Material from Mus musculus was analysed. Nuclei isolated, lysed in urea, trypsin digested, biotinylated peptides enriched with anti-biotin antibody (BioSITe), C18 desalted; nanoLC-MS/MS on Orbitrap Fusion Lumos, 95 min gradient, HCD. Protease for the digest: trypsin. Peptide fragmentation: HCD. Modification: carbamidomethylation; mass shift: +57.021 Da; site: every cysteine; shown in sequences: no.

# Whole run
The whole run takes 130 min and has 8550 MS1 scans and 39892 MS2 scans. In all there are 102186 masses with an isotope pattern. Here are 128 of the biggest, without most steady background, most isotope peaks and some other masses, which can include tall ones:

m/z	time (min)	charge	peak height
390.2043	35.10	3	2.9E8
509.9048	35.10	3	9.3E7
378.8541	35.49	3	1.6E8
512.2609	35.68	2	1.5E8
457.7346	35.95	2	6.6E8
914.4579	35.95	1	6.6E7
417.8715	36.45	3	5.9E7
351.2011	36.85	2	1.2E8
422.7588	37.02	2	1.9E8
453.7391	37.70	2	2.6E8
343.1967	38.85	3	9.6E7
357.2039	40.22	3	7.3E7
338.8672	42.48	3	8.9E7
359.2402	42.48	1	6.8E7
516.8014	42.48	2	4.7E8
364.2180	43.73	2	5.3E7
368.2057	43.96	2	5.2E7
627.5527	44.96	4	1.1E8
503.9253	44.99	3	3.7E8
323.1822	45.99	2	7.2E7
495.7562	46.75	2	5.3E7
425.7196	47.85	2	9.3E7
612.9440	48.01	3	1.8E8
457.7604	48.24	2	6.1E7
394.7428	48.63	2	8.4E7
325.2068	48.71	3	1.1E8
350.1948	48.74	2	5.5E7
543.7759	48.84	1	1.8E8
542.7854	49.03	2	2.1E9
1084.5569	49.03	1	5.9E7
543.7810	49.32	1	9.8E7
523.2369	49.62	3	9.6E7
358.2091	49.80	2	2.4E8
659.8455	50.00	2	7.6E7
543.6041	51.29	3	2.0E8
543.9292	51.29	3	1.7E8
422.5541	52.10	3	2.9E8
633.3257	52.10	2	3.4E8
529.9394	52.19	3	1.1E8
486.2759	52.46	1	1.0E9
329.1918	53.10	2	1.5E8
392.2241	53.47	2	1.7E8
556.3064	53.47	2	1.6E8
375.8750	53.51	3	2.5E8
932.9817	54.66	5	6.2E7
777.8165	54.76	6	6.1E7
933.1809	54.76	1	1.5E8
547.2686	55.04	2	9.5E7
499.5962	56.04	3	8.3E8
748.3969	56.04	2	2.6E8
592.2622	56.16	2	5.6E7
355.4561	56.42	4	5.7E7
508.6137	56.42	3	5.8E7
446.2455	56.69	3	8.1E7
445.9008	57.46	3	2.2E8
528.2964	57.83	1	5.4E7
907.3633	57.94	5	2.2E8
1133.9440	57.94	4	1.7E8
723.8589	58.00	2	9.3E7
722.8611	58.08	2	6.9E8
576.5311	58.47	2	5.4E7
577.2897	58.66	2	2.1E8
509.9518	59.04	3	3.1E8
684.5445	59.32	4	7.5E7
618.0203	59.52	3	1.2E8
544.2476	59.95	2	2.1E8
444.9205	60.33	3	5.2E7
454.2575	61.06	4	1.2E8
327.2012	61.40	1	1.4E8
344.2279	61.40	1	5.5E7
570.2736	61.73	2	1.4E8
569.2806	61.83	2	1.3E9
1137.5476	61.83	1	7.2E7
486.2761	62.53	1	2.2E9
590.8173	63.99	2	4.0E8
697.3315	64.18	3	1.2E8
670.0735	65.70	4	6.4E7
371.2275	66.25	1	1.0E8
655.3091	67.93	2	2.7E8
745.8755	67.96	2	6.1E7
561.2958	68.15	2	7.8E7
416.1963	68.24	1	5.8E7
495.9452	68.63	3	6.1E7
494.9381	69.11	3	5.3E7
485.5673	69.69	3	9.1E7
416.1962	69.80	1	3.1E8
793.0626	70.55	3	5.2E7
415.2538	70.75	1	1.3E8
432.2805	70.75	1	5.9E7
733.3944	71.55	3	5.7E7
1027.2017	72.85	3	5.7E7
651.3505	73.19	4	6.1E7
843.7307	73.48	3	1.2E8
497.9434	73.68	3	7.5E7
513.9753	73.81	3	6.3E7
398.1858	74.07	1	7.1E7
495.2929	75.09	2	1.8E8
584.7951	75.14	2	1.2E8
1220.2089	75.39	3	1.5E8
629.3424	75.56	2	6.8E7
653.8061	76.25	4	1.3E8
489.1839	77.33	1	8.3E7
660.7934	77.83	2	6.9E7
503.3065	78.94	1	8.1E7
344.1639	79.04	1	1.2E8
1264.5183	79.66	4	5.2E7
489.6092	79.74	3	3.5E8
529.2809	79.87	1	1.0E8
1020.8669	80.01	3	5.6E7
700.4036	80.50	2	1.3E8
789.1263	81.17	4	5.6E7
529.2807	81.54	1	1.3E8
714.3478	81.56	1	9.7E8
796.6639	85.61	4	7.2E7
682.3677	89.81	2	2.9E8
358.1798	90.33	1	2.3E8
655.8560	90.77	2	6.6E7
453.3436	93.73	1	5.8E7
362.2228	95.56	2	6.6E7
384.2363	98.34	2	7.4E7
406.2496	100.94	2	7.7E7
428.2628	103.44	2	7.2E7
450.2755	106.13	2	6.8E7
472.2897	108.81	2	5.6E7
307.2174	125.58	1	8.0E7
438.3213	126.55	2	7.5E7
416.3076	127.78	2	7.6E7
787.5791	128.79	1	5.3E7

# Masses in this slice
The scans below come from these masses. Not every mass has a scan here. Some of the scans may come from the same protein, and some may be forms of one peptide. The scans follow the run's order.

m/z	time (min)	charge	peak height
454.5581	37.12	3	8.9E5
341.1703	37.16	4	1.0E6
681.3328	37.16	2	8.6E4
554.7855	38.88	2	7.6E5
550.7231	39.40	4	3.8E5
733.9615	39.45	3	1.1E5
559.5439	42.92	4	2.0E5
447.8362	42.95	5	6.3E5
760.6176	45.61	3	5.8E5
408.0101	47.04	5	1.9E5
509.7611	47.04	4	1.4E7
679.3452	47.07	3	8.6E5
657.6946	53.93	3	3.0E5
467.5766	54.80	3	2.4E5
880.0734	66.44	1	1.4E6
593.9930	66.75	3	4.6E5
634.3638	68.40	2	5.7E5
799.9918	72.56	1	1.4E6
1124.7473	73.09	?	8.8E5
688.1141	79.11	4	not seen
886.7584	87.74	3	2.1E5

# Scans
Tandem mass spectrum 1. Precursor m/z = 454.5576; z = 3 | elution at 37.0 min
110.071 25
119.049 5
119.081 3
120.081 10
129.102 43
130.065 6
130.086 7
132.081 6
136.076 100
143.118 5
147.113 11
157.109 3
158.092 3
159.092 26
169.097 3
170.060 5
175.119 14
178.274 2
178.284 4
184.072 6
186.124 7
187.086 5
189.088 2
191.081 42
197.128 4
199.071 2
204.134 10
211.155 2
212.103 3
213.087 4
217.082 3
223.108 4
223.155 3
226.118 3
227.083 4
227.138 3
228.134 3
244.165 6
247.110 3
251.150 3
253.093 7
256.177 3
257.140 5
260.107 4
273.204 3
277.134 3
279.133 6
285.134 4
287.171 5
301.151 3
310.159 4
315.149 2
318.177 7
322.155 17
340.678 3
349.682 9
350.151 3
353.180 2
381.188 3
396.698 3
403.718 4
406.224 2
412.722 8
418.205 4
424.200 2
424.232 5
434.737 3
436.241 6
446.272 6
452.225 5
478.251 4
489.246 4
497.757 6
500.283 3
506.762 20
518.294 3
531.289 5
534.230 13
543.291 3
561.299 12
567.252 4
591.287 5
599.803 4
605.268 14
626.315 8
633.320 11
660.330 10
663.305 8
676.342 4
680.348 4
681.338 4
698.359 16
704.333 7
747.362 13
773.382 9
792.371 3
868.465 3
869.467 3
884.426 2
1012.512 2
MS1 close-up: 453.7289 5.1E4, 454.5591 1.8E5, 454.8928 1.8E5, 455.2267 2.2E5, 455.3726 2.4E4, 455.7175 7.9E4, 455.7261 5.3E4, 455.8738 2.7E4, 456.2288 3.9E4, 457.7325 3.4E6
Leading candidate: YWGSGLHDKNGK, probability 0.99
Peak assignments: 110.071 (immonium H) | 129.102 (y1-18) | 130.086 (y1-17) | 136.076 (immonium Y) | 147.113 (y1) | 159.092 (immonium W) | 186.124 (y2-18) | 204.134 (y2) | 223.155 (LH-28 internal) | 251.150 (LH internal) | 253.093 (HD internal) | 301.151 (y3-17) | 318.177 (y3) | 322.155 (a2) | 340.678 (y6-18^2+) | 349.682 (y6^2+) | 350.151 (b2) | 381.188 (HDK internal) | 406.224 (y7^2+) | 434.737 (y8^2+) | 446.272 (y4) | 478.251 (y9^2+) | 497.757 (y10-18^2+) | 506.762 (y10^2+) | 543.291 (y5-18) | 561.299 (y5) | 591.287 (y11-17^2+) | 599.803 (y11^2+) | 680.348 (y6-18) | 698.359 (y6) | 868.465 (y8) | 869.467 (y8 iso1) | 1012.512 (y10)

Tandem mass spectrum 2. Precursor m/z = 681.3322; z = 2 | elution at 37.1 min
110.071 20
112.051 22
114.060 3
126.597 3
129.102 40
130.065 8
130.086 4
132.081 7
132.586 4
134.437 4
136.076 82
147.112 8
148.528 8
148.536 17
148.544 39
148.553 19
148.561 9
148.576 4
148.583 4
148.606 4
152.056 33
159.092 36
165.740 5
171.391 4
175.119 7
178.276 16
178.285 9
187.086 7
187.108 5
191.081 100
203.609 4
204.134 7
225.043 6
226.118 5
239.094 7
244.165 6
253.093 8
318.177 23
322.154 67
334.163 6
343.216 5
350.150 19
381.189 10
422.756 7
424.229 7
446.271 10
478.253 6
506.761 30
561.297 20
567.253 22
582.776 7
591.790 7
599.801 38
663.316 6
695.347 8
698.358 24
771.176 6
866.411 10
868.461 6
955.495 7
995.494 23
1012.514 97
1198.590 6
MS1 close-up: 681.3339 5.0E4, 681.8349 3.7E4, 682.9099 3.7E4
The same neutral mass as scan 1, at another charge and at about the same time. Shared peaks include scan 1's y4, y5, y6, y8, y9^2+, y10, y10^2+ and y11^2+.
Leading candidate: YWGSGLHDKNGK, probability 0.99
Peak assignments: 110.071 (immonium H) | 129.102 (y1-18) | 130.086 (y1-17) | 136.076 (immonium Y) | 147.112 (y1) | 159.092 (immonium W) | 187.108 (y2-17) | 204.134 (y2) | 253.093 (HD internal) | 318.177 (y3) | 322.154 (a2) | 350.150 (b2) | 381.189 (HDK internal) | 446.271 (y4) | 478.253 (y9^2+) | 506.761 (y10^2+) | 561.297 (y5) | 599.801 (y11^2+) | 698.358 (y6) | 868.461 (y8) | 955.495 (y9) | 995.494 (y10-17) | 1012.514 (y10) | 1198.590 (y11)

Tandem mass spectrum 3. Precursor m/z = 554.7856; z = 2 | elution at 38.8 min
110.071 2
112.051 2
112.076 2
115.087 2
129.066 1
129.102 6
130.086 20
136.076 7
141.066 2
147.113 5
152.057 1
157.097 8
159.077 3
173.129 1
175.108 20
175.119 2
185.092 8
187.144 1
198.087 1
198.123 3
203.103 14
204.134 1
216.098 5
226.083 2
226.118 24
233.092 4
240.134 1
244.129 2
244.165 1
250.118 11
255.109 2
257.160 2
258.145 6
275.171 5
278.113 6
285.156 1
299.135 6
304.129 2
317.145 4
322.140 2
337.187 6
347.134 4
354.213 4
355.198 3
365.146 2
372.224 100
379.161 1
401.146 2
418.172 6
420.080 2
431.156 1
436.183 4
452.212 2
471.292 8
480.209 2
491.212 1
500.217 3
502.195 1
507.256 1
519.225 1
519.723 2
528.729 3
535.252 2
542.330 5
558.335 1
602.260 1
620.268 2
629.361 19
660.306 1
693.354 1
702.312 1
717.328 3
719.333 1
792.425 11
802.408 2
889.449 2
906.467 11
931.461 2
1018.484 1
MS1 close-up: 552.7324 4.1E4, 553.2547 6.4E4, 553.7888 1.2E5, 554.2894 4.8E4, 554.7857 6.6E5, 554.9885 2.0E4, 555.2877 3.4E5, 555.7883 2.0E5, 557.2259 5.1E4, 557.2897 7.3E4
Leading candidate: TTNYSAVPQK, probability 0.99
Peak assignments: 129.102 (y1-18) | 130.086 (y1-17) | 136.076 (immonium Y) | 141.066 (SA-18 internal) | 147.113 (y1) | 159.077 (SA internal) | 175.108 (a2) | 185.092 (b2-18) | 198.087 (TN-18 internal) | 198.123 (PQ-28 internal) | 203.103 (b2) | 216.098 (TN internal) | 226.118 (PQ internal) | 250.118 (NY-28 internal) | 257.160 (y2-18) | 258.145 (y2-17) | 275.171 (y2) | 278.113 (NY internal) | 299.135 (b3-18) | 304.129 (YSA-18 internal) | 317.145 (b3) | 322.140 (YSA internal) | 347.134 (NYS-18 internal) | 354.213 (y3-18) | 355.198 (y3-17) | 365.146 (NYS internal) | 372.224 (y3) | 379.161 (TNY internal) | 436.183 (NYSA internal) | 452.212 (a4) | 471.292 (y4) | 480.209 (b4) | 542.330 (y5) | 620.268 (b6-18) | 629.361 (y6) | 719.333 (b7-18) | 792.425 (y7) | 889.449 (y8-17) | 906.467 (y8)

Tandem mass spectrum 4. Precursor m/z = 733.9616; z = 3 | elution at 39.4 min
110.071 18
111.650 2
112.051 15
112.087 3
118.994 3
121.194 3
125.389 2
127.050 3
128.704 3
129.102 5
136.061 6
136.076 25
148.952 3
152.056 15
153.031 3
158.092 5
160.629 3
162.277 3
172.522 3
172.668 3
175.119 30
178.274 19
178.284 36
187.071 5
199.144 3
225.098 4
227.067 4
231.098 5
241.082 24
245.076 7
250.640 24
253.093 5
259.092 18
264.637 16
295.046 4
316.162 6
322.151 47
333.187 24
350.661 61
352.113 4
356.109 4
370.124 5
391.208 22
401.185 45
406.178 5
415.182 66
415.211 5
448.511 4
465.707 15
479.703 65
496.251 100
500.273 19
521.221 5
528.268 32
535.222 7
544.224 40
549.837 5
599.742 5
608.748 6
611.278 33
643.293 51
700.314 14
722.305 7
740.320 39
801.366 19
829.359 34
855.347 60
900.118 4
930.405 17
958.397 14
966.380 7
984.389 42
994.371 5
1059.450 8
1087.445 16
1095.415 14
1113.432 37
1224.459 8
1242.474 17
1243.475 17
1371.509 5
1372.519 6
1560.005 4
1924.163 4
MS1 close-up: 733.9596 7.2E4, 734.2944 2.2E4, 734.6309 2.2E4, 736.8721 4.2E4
Leading candidate: RFSHDGEEEEEDEDYGTR, probability 0.99
Peak assignments: 110.071 (immonium H) | 112.087 (immonium R-17) | 136.076 (immonium Y) | 158.092 (y1-17) | 175.119 (y1) | 187.071 (GE internal) | 225.098 (SH internal) | 227.067 (ED-18 internal) | 231.098 (EE-28 internal) | 241.082 (EE-18 internal) | 245.076 (ED internal) | 253.093 (HD internal) | 259.092 (EE internal) | 264.637 (b4^2+) | 316.162 (y3-17) | 322.151 (b5^2+) | 333.187 (y3) | 350.661 (b6^2+) | 391.208 (b3) | 406.178 (b7-18^2+) | 415.182 (b7^2+) | 479.703 (b8^2+) | 496.251 (y4) | 500.273 (a4) | 528.268 (b4) | 535.222 (b9-18^2+) | 544.224 (b9^2+) | 599.742 (b10-18^2+) | 608.748 (b10^2+) | 611.278 (y5) | 643.293 (b5) | 700.314 (b6) | 722.305 (y6-18) | 740.320 (y6) | 801.366 (a7) | 829.359 (b7) | 855.347 (y7) | 930.405 (a8) | 958.397 (b8) | 966.380 (y8-18) | 984.389 (y8) | 1059.450 (a9) | 1087.445 (b9) | 1095.415 (y9-18) | 1113.432 (y9) | 1224.459 (y10-18) | 1242.474 (y10) | 1243.475 (y10 iso1) | 1371.509 (y11) | 1372.519 (y11 iso1)

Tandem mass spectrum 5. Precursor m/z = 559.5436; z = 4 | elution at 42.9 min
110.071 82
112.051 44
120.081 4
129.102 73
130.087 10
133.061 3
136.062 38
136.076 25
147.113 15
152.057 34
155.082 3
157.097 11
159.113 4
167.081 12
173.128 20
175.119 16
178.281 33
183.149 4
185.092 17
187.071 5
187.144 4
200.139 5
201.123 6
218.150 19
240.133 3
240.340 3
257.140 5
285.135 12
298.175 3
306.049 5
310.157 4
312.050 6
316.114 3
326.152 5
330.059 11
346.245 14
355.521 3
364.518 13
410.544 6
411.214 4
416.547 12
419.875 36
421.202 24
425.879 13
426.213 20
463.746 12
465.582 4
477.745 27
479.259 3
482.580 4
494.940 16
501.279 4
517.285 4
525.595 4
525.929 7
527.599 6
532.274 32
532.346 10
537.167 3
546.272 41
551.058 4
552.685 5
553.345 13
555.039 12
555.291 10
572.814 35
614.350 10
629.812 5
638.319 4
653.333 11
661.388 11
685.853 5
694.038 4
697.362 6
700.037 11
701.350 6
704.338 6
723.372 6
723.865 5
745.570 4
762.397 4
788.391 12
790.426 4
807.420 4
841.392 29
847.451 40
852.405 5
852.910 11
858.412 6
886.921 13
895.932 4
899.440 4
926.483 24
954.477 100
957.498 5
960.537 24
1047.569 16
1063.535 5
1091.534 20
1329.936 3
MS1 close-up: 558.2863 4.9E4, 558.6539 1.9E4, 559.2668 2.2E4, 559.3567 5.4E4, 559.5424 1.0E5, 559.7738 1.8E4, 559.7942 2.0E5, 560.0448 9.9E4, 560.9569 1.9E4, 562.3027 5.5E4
Leading candidate: HFAREEAIHPSLGEESVKAK, probability 0.99
Peak assignments: 110.071 (immonium H) | 120.081 (immonium F) | 129.102 (y1-18) | 130.087 (y1-17) | 147.113 (y1) | 157.097 (PS-28 internal) | 167.081 (PS-18 internal) | 185.092 (PS internal) | 187.071 (GE internal) | 200.139 (y2-18) | 201.123 (y2-17) | 218.150 (y2) | 257.140 (a2) | 285.135 (b2) | 298.175 (PSL internal) | 316.114 (GEE internal) | 346.245 (y3) | 364.518 (b9^3+) | 421.202 (b7^2+) | 425.879 (b11^3+) | 426.213 (b11^3+ iso1) | 477.745 (b8^2+) | 482.580 (b13^3+) | 525.595 (b14^3+) | 525.929 (b14^3+ iso1) | 532.346 (y5) | 546.272 (b9^2+) | 555.039 (precursor-18^4+) | 555.291 (precursor-17^4+) | 572.814 (y11^2+) | 638.319 (b11^2+) | 661.388 (y6) | 685.853 (b12-18^2+) | 700.037 (y19^3+) | 723.372 (b13^2+) | 790.426 (y7) | 841.392 (b7) | 847.451 (y8) | 852.405 (b15^2+) | 886.921 (b16-18^2+) | 895.932 (b16^2+) | 926.483 (a8) | 954.477 (b8) | 960.537 (y9) | 1047.569 (y10) | 1091.534 (b9)

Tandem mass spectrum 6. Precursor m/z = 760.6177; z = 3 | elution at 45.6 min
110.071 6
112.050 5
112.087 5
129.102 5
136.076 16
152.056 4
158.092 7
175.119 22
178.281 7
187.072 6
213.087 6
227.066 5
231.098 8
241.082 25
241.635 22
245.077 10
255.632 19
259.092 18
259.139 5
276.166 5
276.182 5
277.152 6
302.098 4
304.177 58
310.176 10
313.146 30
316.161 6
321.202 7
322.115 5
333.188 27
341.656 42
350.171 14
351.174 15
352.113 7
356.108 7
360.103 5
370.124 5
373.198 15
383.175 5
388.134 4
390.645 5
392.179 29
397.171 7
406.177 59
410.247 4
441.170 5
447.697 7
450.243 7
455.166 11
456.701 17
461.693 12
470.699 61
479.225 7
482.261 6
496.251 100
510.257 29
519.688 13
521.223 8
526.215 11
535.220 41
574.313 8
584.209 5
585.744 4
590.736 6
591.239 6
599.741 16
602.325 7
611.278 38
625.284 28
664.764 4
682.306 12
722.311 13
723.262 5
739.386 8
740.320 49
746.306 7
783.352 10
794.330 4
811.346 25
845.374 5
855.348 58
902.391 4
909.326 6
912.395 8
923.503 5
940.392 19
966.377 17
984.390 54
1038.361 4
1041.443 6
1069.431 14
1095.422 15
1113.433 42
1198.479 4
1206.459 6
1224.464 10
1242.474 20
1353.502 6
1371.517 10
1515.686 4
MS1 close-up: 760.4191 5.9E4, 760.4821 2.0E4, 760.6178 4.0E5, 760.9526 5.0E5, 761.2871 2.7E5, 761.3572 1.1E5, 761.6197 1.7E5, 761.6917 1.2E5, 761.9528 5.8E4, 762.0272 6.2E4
Compared with scan 4, this peptide measures about 79.97 Da heavier. The peaks in common include scan 4's y4, y5, y6, y7, y8, y9, y10 and y11. Moved by the same mass, divided by the ion's charge: that scan's b5 to 723.262, b6^2+ to 390.645, b7 to 909.326, b7^2+ to 455.166, b8 to 1038.361.
Leading candidate: RFS[+79.9663]HDGEEEEEDEDYGTR, probability 0.95
Peak assignments: 110.071 (immonium H) | 112.087 (immonium R-17) | 136.076 (immonium Y) | 158.092 (y1-17) | 175.119 (y1) | 187.072 (GE internal) | 227.066 (ED-18 internal) | 231.098 (EE-28 internal) | 241.082 (EE-18 internal) | 245.077 (ED internal) | 255.632 (b4-98^2+) | 259.092 (EE internal) | 259.139 (y2-17) | 276.166 (y2) | 276.182 (a2) | 302.098 (DGE internal) | 304.177 (b2) | 313.146 (b5-98^2+) | 316.161 (y3-17) | 333.188 (y3) | 341.656 (b6-98^2+) | 360.103 (DED internal) | 370.124 (EEE-18 internal) | 373.198 (b3-98) | 388.134 (EEE internal) | 390.645 (b6^2+) | 406.177 (b7-98^2+) | 455.166 (b7^2+) | 470.699 (b8-98^2+) | 479.225 (y4-17) | 496.251 (y4) | 510.257 (b4-98) | 519.688 (b8^2+) | 535.220 (b9-98^2+) | 584.209 (b9^2+) | 599.741 (b10-98^2+) | 611.278 (y5) | 625.284 (b5-98) | 682.306 (b6-98) | 722.311 (y6-18) | 723.262 (b5) | 740.320 (y6) | 811.346 (b7-98) | 855.348 (y7) | 909.326 (b7) | 940.392 (b8-98) | 966.377 (y8-18) | 984.390 (y8) | 1038.361 (b8) | 1069.431 (b9-98) | 1095.422 (y9-18) | 1113.433 (y9) | 1198.479 (b10-98) | 1224.464 (y10-18) | 1242.474 (y10) | 1353.502 (y11-18) | 1371.517 (y11)

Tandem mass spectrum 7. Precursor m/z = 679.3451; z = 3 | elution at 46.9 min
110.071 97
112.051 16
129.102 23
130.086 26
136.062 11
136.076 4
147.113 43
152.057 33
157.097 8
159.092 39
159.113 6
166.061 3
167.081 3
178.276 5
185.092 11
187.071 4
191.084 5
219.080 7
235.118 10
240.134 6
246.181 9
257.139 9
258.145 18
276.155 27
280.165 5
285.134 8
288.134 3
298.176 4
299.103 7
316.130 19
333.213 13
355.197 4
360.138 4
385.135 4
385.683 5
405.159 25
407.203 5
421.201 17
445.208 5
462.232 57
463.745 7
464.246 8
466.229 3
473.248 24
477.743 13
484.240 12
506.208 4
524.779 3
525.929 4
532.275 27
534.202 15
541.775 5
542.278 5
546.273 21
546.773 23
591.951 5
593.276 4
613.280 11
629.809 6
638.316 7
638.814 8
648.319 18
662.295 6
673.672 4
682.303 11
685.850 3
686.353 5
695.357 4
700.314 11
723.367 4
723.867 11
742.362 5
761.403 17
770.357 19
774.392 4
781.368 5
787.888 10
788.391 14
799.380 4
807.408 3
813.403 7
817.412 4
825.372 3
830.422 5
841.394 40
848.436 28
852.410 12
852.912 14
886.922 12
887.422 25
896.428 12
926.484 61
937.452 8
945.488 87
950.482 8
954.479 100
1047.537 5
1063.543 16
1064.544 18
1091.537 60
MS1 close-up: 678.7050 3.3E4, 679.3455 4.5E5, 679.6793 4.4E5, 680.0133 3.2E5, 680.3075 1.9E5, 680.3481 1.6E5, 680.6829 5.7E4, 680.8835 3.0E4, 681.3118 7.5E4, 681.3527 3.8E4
Relative to scan 5, the neutral mass is about 199.13 Da lighter. Recurring here: scan 5's b8, b8^2+, b9, b9^2+, b11^2+, b13^2+, b15^2+ and y1. Shifted by that mass, divided by the ion's charge: that scan's y5 to 333.213 (y3 here), y8 to 648.319 (y6 here), y9 to 761.403 (y7 here), y10 to 848.436 (y8 here), y11^2+ to 473.248 (y9^2+ here).
Leading candidate: HFAREEAIHPSLGEESVK, probability 0.99
Peak assignments: 110.071 (immonium H) | 129.102 (y1-18) | 130.086 (y1-17) | 147.113 (y1) | 157.097 (PS-28 internal) | 167.081 (PS-18 internal) | 185.092 (PS internal) | 187.071 (GE internal) | 235.118 (HP internal) | 240.134 (SLG-18 internal) | 246.181 (y2) | 257.139 (a2) | 258.145 (SLG internal) | 280.165 (PSL-18 internal) | 285.134 (b2) | 298.176 (PSL internal) | 333.213 (y3) | 355.197 (PSLG internal) | 385.683 (b6^2+) | 421.201 (b7^2+) | 464.246 (y9-18^2+) | 473.248 (y9^2+) | 477.743 (b8^2+) | 484.240 (PSLGE internal) | 541.775 (y10^2+) | 542.278 (y10^2+ iso1) | 546.273 (b9^2+) | 546.773 (b9^2+ iso1) | 613.280 (PSLGEE internal) | 638.316 (b11^2+) | 638.814 (b11^2+ iso1) | 648.319 (y6) | 673.672 (precursor-17^3+) | 685.850 (b12-18^2+) | 686.353 (b12-18^2+ iso1) | 723.367 (b13^2+) | 742.362 (a6) | 761.403 (y7) | 770.357 (b6) | 787.888 (b14^2+) | 788.391 (b14^2+ iso1) | 813.403 (a7) | 830.422 (y8-18) | 841.394 (b7) | 848.436 (y8) | 852.410 (b15^2+) | 852.912 (b15^2+ iso1) | 886.922 (b16-18^2+) | 926.484 (a8) | 937.452 (b8-17) | 945.488 (y9) | 954.479 (b8) | 1063.543 (a9) | 1064.544 (y10-18) | 1091.537 (b9)

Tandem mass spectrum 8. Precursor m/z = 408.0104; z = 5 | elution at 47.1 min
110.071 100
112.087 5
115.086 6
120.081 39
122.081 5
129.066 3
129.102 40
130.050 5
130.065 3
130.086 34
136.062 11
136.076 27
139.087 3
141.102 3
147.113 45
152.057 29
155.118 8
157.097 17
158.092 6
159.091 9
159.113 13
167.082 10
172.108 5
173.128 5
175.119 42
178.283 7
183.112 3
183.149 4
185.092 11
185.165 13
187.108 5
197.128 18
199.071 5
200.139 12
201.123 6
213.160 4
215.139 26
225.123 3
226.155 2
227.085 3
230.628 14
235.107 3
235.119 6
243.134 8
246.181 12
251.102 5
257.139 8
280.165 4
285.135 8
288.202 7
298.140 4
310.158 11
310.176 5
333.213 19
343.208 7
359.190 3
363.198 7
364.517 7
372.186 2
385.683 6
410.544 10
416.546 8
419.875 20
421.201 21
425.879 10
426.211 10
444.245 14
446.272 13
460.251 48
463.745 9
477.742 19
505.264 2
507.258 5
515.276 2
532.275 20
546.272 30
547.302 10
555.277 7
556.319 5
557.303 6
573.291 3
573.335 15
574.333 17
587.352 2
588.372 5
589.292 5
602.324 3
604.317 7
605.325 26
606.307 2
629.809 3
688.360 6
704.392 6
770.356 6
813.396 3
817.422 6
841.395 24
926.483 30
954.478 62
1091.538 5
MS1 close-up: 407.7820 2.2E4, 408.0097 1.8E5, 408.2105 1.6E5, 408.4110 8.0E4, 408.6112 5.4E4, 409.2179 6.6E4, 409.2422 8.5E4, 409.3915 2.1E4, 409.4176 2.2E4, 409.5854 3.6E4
The same neutral mass as scan 7, in a different charge state and at about the same time. The peaks in common include scan 7's b7^2+, b8, b8^2+, b9, b9^2+, y1, y2 and y3.
Leading candidate: HFAREEAIHPSLGEESVK, probability 0.99
Peak assignments: 110.071 (immonium H) | 112.087 (immonium R-17) | 120.081 (immonium F) | 129.102 (y1-18) | 130.086 (y1-17) | 147.113 (y1) | 246.181 (y2) | 257.139 (a2) | 285.135 (b2) | 333.213 (y3) | 364.517 (b9^3+) | 385.683 (b6^2+) | 421.201 (b7^2+) | 425.879 (b11^3+) | 426.211 (b11^3+ iso1) | 444.245 (y4-18) | 477.742 (b8^2+) | 546.272 (b9^2+) | 573.291 (y5-18) | 770.356 (b6) | 813.396 (a7) | 841.395 (b7) | 926.483 (a8) | 954.478 (b8) | 1091.538 (b9)

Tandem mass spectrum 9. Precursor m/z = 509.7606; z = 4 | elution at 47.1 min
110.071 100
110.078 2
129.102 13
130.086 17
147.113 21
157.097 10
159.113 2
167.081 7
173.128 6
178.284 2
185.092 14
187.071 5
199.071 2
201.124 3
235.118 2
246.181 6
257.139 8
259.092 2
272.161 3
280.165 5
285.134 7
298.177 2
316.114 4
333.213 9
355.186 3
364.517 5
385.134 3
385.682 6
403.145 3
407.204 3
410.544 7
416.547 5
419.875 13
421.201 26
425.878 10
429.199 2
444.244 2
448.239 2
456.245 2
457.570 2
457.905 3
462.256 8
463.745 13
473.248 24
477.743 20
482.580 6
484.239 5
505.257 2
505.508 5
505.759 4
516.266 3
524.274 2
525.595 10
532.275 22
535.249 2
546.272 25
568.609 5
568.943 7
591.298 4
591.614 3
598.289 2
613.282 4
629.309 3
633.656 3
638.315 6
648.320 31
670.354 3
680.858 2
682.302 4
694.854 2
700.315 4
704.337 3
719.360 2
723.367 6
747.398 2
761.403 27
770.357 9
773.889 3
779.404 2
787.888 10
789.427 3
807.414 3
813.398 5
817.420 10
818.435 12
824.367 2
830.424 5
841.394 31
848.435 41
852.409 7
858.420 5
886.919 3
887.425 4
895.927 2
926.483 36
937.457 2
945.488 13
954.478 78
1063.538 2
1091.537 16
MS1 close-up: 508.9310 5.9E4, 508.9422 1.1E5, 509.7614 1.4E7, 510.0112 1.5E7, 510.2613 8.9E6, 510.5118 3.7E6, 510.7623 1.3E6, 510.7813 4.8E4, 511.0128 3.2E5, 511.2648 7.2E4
The same neutral mass as scan 7, in a different charge state and at about the same time. Recurring here: that scan's y1, y2, y3, y6, y7, y8, y9 and y9^2+.
Leading candidate: HFAREEAIHPSLGEESVK, probability 0.99
Peak assignments: 110.071 (immonium H) | 129.102 (y1-18) | 130.086 (y1-17) | 147.113 (y1) | 157.097 (PS-28 internal) | 167.081 (PS-18 internal) | 185.092 (PS internal) | 187.071 (GE internal) | 235.118 (HP internal) | 246.181 (y2) | 257.139 (a2) | 259.092 (EE internal) | 280.165 (PSL-18 internal) | 285.134 (b2) | 298.177 (PSL internal) | 316.114 (GEE internal) | 333.213 (y3) | 364.517 (b9^3+) | 385.682 (b6^2+) | 403.145 (GEES internal) | 421.201 (b7^2+) | 425.878 (b11^3+) | 429.199 (LGEE internal) | 444.244 (y4-18) | 462.256 (y4) | 473.248 (y9^2+) | 477.743 (b8^2+) | 482.580 (b13^3+) | 484.239 (PSLGE internal) | 505.257 (precursor-18^4+) | 505.508 (precursor-17^4+) | 505.759 (precursor-17^4+ iso1) | 525.595 (b14^3+) | 546.272 (b9^2+) | 568.609 (b15^3+) | 568.943 (b15^3+ iso1) | 591.298 (y5) | 613.282 (PSLGEE internal) | 629.309 (b11-18^2+) | 633.656 (y17^3+) | 638.315 (b11^2+) | 648.320 (y6) | 694.854 (b12^2+) | 723.367 (b13^2+) | 761.403 (y7) | 770.357 (b6) | 787.888 (b14^2+) | 813.398 (a7) | 824.367 (b7-17) | 830.424 (y8-18) | 841.394 (b7) | 848.435 (y8) | 852.409 (b15^2+) | 886.919 (b16-18^2+) | 887.425 (b16-18^2+ iso1) | 895.927 (b16^2+) | 926.483 (a8) | 937.457 (b8-17) | 945.488 (y9) | 954.478 (b8) | 1063.538 (a9) | 1091.537 (b9)
Probably co-isolated: TVAVITSDGR (2+), giving 201.124 (b2) | 272.161 (b3) | 535.249 (y5) | 747.398 (y7) | 818.435 (y8)

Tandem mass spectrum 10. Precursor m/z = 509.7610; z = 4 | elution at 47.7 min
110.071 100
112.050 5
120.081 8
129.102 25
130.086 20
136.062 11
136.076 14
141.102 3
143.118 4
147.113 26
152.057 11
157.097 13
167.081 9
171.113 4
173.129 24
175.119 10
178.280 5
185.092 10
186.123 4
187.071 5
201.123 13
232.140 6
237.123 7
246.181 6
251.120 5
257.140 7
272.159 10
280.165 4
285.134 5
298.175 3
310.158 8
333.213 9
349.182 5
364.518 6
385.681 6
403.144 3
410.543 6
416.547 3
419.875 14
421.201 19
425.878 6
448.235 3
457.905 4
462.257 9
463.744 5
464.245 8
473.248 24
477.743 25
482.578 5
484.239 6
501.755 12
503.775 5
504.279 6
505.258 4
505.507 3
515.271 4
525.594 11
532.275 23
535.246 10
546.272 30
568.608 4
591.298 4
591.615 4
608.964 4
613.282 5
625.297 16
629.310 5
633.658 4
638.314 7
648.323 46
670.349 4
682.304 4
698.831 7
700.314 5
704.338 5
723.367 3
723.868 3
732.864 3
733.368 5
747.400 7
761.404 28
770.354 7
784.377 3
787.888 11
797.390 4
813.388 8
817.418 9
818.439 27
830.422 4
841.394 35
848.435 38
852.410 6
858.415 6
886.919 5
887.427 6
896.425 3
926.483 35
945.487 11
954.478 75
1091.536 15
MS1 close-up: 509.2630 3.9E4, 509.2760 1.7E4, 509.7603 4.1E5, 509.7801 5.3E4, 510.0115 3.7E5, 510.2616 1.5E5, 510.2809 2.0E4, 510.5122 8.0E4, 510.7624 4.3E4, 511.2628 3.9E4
Same neutral mass as scan 8, in a different charge state. Recurring here: scan 8's b8^2+, b9, b9^2+, b9^3+, b11^3+, y1, y2 and y3.
Leading candidate: HFAREEAIHPSLGEESVK, probability 0.99
Peak assignments: 110.071 (immonium H) | 120.081 (immonium F) | 129.102 (y1-18) | 130.086 (y1-17) | 143.118 (LG-28 internal) | 147.113 (y1) | 157.097 (PS-28 internal) | 167.081 (PS-18 internal) | 171.113 (LG internal) | 173.129 (SL-28 internal) | 185.092 (PS internal) | 187.071 (GE internal) | 201.123 (SL internal) | 246.181 (y2) | 257.140 (a2) | 280.165 (PSL-18 internal) | 285.134 (b2) | 298.175 (PSL internal) | 333.213 (y3) | 364.518 (b9^3+) | 385.681 (b6^2+) | 403.144 (GEES internal) | 421.201 (b7^2+) | 425.878 (b11^3+) | 462.257 (y4) | 464.245 (y9-18^2+) | 473.248 (y9^2+) | 477.743 (b8^2+) | 482.578 (b13^3+) | 484.239 (PSLGE internal) | 505.258 (precursor-18^4+) | 505.507 (precursor-17^4+) | 525.594 (b14^3+) | 546.272 (b9^2+) | 568.608 (b15^3+) | 591.298 (y5) | 613.282 (PSLGEE internal) | 629.310 (b11-18^2+) | 633.658 (y17^3+) | 638.314 (b11^2+) | 648.323 (y6) | 723.367 (b13^2+) | 723.868 (b13^2+ iso1) | 761.404 (y7) | 770.354 (b6) | 787.888 (b14^2+) | 830.422 (y8-18) | 841.394 (b7) | 848.435 (y8) | 852.410 (b15^2+) | 886.919 (b16-18^2+) | 887.427 (b16-18^2+ iso1) | 926.483 (a8) | 945.487 (y9) | 954.478 (b8) | 1091.536 (b9)

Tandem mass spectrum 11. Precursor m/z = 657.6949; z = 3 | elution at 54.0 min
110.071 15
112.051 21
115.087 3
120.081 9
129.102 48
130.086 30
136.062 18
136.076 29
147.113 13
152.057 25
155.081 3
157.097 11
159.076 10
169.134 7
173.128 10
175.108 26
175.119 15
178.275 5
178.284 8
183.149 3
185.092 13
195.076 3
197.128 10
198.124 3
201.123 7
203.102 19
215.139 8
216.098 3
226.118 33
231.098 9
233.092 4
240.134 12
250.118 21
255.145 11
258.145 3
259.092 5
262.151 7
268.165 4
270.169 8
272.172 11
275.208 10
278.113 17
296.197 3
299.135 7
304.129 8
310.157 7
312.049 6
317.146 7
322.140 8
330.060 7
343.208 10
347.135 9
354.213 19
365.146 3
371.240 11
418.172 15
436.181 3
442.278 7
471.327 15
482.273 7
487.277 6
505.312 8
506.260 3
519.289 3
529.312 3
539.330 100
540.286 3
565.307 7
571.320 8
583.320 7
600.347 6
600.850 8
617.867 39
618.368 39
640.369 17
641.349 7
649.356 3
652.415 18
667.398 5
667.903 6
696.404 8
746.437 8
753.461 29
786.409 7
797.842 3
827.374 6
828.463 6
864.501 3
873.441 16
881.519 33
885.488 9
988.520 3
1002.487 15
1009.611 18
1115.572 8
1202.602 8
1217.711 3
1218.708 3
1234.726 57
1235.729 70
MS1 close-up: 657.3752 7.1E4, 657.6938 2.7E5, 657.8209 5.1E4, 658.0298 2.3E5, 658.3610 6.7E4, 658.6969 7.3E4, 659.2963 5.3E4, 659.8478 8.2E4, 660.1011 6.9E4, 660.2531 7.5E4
Against scan 3, this peptide measures about 862.51 Da heavier. The peaks in common include scan 3's b2 and b3. Shifted by that mass: that scan's y1 to 1009.611 (y9 here), y3 to 1234.726 (y11 here).
Leading candidate: TTNYSAVPQKQTLPVAPR, probability 0.99
Peak assignments: 136.076 (immonium Y) | 175.108 (a2) | 175.119 (y1) | 185.092 (b2-18) | 203.102 (b2) | 240.134 (SAV-18 internal) | 255.145 (y2-17) | 258.145 (SAV internal) | 268.165 (AVP internal) | 270.169 (y5^2+) | 272.172 (y2) | 299.135 (b3-18) | 304.129 (YSA-18 internal) | 317.146 (b3) | 322.140 (YSA internal) | 343.208 (y3) | 347.135 (NYS-18 internal) | 354.213 (PQK internal) | 365.146 (NYS internal) | 436.181 (NYSA internal) | 442.278 (y4) | 482.273 (PQKQ internal) | 505.312 (y9^2+) | 539.330 (y5) | 583.320 (PQKQT internal) | 617.867 (y11^2+) | 618.368 (y11^2+ iso1) | 652.415 (y6) | 667.398 (y12^2+) | 667.903 (y12^2+ iso1) | 696.404 (PQKQTL internal) | 746.437 (y14^2+) | 753.461 (y7) | 864.501 (y8-17) | 881.519 (y8) | 1009.611 (y9) | 1234.726 (y11) | 1235.729 (y11 iso1)

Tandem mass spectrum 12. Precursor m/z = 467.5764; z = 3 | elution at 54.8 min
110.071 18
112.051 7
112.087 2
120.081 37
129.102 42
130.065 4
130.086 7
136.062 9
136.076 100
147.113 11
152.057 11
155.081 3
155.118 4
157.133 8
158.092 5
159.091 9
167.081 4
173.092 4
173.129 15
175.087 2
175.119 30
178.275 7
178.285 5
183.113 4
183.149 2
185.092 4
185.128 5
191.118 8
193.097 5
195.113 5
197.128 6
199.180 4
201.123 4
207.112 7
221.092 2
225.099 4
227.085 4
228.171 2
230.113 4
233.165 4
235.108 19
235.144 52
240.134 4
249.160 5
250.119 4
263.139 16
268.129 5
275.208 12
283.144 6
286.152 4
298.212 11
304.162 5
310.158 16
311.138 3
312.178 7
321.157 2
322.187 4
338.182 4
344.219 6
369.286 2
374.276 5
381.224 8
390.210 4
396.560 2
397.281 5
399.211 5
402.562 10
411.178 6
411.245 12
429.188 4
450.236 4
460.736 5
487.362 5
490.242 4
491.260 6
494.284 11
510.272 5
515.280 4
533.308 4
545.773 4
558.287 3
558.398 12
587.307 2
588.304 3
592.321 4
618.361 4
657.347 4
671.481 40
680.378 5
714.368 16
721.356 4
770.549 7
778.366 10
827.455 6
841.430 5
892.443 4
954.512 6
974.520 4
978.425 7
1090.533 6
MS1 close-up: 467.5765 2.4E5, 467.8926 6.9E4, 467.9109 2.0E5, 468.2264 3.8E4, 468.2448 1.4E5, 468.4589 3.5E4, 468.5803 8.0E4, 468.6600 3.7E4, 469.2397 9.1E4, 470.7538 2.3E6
Leading candidate: KAYFLGYM[+15.9949]VHR, probability 0.99
Peak assignments: 110.071 (immonium H) | 112.087 (immonium R-17) | 120.081 (immonium F) | 136.076 (immonium Y) | 158.092 (y1-17) | 175.119 (y1) | 183.113 (b2-17) | 312.178 (y2) | 411.245 (y3) | 494.284 (y4-64) | 510.272 (b4) | 558.287 (y4) | 657.347 (y5-64) | 680.378 (b6) | 714.368 (y6-64) | 778.366 (y6) | 827.455 (y7-64) | 974.520 (y8-64)

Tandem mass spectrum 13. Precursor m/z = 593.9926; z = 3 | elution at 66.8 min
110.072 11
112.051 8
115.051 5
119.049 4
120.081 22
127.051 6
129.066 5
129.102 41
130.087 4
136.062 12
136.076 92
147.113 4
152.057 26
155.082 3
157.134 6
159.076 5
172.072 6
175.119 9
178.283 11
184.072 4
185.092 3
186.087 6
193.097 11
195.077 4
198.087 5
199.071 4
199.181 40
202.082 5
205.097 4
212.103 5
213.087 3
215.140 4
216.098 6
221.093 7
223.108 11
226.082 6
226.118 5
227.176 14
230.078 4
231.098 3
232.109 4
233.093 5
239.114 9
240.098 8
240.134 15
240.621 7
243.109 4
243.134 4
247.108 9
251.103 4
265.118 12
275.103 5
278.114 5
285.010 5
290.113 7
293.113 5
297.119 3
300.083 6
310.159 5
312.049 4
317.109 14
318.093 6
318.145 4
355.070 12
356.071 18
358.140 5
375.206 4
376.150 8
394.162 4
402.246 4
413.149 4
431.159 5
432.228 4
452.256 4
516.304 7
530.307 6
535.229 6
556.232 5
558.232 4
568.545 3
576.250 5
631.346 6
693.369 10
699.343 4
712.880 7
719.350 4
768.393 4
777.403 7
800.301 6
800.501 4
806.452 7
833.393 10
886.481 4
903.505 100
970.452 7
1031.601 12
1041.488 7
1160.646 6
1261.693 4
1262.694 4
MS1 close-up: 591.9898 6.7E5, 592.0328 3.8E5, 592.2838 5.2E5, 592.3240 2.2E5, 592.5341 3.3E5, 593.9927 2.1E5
Leading candidate: LLEYTEKPLYQNLR, probability 0.99
Peak assignments: 136.076 (immonium Y) | 175.119 (y1) | 199.181 (a2) | 227.176 (b2) | 376.150 (EYT-18 internal) | 394.162 (EYT internal) | 402.246 (y3) | 452.256 (y7^2+) | 516.304 (y8^2+) | 530.307 (y4) | 631.346 (y10^2+) | 693.369 (y5) | 712.880 (y11^2+) | 768.393 (y12-18^2+) | 777.403 (y12^2+) | 806.452 (y6) | 886.481 (y7-17) | 903.505 (y7) | 1031.601 (y8) | 1160.646 (y9) | 1261.693 (y10) | 1262.694 (y10 iso1)

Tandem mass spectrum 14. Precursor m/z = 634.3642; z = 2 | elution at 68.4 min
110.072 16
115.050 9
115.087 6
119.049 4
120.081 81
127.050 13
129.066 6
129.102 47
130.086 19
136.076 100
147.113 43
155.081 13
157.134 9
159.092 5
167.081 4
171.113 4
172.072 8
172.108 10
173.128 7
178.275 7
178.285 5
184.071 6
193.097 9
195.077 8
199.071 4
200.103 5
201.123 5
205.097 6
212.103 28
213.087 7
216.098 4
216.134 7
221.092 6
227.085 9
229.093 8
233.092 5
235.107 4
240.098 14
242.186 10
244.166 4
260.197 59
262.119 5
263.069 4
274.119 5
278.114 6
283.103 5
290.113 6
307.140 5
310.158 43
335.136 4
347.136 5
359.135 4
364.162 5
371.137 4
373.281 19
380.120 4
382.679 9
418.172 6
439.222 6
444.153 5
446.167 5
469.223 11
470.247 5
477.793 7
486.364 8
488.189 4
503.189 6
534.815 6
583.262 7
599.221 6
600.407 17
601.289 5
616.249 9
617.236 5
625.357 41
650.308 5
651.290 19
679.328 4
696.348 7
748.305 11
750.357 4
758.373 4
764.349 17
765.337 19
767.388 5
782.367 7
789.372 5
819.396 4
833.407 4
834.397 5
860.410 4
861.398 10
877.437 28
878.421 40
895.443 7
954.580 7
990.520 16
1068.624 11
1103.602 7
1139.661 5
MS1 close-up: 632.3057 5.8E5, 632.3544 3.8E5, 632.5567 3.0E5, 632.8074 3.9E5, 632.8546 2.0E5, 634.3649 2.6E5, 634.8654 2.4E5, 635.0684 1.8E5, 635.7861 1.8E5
Leading candidate: QANK[+226.0776]NLILK, probability 0.90
Peak assignments: 129.102 (y1-18) | 130.086 (y1-17) | 147.113 (y1) | 172.108 (a2) | 200.103 (b2) | 242.186 (y2-18) | 260.197 (y2) | 373.281 (y3) | 382.679 (b5-18^2+) | 439.222 (b6-18^2+) | 477.793 (y6^2+) | 486.364 (y4) | 534.815 (y7^2+) | 583.262 (NK[+226.0776]N internal) | 600.407 (y5) | 625.357 (precursor-18^2+) | 650.308 (b4-18) | 651.290 (b4-17) | 696.348 (NK[+226.0776]NL internal) | 764.349 (b5-18) | 765.337 (b5-17) | 782.367 (b5) | 877.437 (b6-18) | 878.421 (b6-17) | 895.443 (b6) | 954.580 (y6) | 990.520 (b7-18) | 1068.624 (y7) | 1103.602 (b8-18) | 1139.661 (y8)

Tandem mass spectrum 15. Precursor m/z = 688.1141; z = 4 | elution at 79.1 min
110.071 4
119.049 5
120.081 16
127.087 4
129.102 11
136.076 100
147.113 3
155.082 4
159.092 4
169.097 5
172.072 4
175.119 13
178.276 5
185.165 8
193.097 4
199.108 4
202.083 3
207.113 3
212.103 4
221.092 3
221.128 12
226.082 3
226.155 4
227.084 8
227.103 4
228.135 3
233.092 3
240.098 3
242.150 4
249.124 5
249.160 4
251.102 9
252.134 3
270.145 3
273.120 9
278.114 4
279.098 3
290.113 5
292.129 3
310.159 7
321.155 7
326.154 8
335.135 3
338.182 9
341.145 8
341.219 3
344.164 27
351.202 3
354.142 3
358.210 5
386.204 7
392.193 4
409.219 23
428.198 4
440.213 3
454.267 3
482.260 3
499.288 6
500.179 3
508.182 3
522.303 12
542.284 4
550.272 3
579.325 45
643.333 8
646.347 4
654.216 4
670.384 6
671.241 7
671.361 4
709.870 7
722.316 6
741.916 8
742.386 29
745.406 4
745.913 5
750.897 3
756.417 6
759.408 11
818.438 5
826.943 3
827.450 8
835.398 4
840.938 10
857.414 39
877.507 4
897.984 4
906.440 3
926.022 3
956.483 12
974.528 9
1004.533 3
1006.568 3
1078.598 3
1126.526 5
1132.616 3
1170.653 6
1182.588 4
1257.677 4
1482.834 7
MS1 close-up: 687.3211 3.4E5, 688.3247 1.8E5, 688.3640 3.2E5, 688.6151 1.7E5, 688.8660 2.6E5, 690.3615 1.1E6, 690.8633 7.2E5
Leading candidate: ASNLLLSHKNPDQVYLVDYGLAYR, probability 0.99
Peak assignments: 110.071 (immonium H) | 136.076 (immonium Y) | 175.119 (y1) | 193.097 (YG-28 internal) | 202.083 (SN internal) | 212.103 (NP internal) | 221.092 (YG internal) | 228.135 (NL internal) | 242.150 (GLA internal) | 251.102 (DY-28 internal) | 273.120 (b3) | 279.098 (DY internal) | 321.155 (y2-17) | 338.182 (y2) | 341.145 (PDQ internal) | 341.219 (NLL internal) | 358.210 (a4) | 386.204 (b4) | 392.193 (y3-17) | 409.219 (y3) | 440.213 (PDQV internal) | 482.260 (b5-17) | 499.288 (b5) | 522.303 (y4) | 579.325 (y5) | 709.870 (b13^2+) | 742.386 (y6) | 750.897 (b14-17^2+) | 759.408 (b14^2+) | 840.938 (b15^2+) | 857.414 (y7) | 956.483 (y8) | 1004.533 (b18^2+) | 1078.598 (b10)

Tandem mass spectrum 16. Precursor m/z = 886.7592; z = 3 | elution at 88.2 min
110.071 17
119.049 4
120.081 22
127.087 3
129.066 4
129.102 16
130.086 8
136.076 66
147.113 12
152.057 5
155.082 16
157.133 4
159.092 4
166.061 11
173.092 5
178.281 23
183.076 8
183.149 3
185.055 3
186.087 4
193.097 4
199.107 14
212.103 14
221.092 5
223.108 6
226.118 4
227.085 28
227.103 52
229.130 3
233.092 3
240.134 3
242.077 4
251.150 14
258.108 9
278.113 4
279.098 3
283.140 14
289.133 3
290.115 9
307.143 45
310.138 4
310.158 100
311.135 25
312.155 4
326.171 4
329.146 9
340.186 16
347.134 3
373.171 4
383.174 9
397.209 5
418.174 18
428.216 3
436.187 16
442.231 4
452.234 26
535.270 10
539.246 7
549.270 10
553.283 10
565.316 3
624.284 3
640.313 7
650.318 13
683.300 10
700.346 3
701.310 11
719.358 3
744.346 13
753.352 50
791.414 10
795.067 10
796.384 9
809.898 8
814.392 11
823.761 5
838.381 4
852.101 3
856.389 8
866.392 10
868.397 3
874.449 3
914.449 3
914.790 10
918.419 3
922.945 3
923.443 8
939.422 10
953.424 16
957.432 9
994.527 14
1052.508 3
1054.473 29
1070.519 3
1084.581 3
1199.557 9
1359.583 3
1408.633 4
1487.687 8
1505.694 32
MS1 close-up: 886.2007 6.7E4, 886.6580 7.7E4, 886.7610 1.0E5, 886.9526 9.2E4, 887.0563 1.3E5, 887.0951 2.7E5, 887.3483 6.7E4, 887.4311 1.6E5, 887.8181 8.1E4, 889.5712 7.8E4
Leading candidate: EAGALDSGIPELPK[+226.0776]TSSETLECK, probability 0.90
Peak assignments: 129.102 (y1-18) | 130.086 (y1-17) | 147.113 (y1) | 173.092 (a2) | 183.076 (b2-18) | 258.108 (b3) | 289.133 (y2-18) | 290.115 (y2-17) | 307.143 (y2) | 311.135 (b4-18) | 329.146 (b4) | 340.186 (IPE internal) | 373.171 (LDSG internal) | 397.209 (GIPE internal) | 418.174 (y3-18) | 436.187 (y3) | 442.231 (b5) | 535.270 (PK[+226.0776]T-18 internal) | 539.246 (b6-18) | 549.270 (y4) | 553.283 (PK[+226.0776]T internal) | 565.316 (LPK[+226.0776] internal) | 640.313 (PK[+226.0776]TS internal) | 650.318 (y5) | 683.300 (b8-18) | 701.310 (b8) | 744.346 (y11-18^2+) | 753.352 (y11^2+) | 791.414 (PELPK[+226.0776] internal) | 796.384 (b9-18) | 809.898 (y12^2+) | 814.392 (b9) | 856.389 (PK[+226.0776]TSSE internal) | 866.392 (y7) | 922.945 (y14^2+) | 953.424 (y8) | 1054.473 (y9) | 1408.633 (y10) | 1487.687 (y11-18) | 1505.694 (y11)

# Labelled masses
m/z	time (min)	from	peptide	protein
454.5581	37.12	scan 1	YWGSGLHDKNGK	Vrk1
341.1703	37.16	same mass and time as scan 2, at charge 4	YWGSGLHDKNGK	Vrk1
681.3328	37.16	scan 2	YWGSGLHDKNGK	Vrk1
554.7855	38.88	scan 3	TTNYSAVPQK	Zc3h14
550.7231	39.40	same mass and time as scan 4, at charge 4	RFSHDGEEEEEDEDYGTR	Zc3h14
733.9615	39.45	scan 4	RFSHDGEEEEEDEDYGTR	Zc3h14
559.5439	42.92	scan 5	HFAREEAIHPSLGEESVKAK	Nes
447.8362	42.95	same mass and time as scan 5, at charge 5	HFAREEAIHPSLGEESVKAK	Nes
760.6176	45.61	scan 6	RFS[+79.9663]HDGEEEEEDEDYGTR	Zc3h14
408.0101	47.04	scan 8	HFAREEAIHPSLGEESVK	Nes
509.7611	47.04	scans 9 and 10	HFAREEAIHPSLGEESVK	Nes
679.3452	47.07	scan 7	HFAREEAIHPSLGEESVK	Nes
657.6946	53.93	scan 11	TTNYSAVPQKQTLPVAPR	Zc3h14
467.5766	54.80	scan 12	KAYFLGYM[+15.9949]VHR	Polr2b
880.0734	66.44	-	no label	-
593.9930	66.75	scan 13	LLEYTEKPLYQNLR	Vrk1
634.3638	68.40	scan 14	QANK[+226.0776]NLILK	Zc3h14
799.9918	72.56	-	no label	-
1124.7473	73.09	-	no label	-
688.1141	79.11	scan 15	ASNLLLSHKNPDQVYLVDYGLAYR	Vrk1
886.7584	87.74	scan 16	EAGALDSGIPELPK[+226.0776]TSSETLECK	Nes

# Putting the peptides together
- Scans 1, 2, 13 and 15: 3 peptides of Serine/threonine-protein kinase VRK1 (Vrk1, Q80X41). These scans cover residues 113-124, 180-203 and 308-321 of its 440 residues.
- Scans 3, 4, 6, 11 and 14: 4 peptides of Zinc finger CCCH domain-containing protein 14 (Zc3h14, Q8BJ05). These scans cover residues 307-324, 349-357 and 369-386 of its 735 residues.
- Scans 5, 7, 8, 9, 10 and 16: 3 peptides of Nestin (Nes, Q6P5H2). These scans cover residues 1370-1389 and 1403-1425 of its 1864 residues.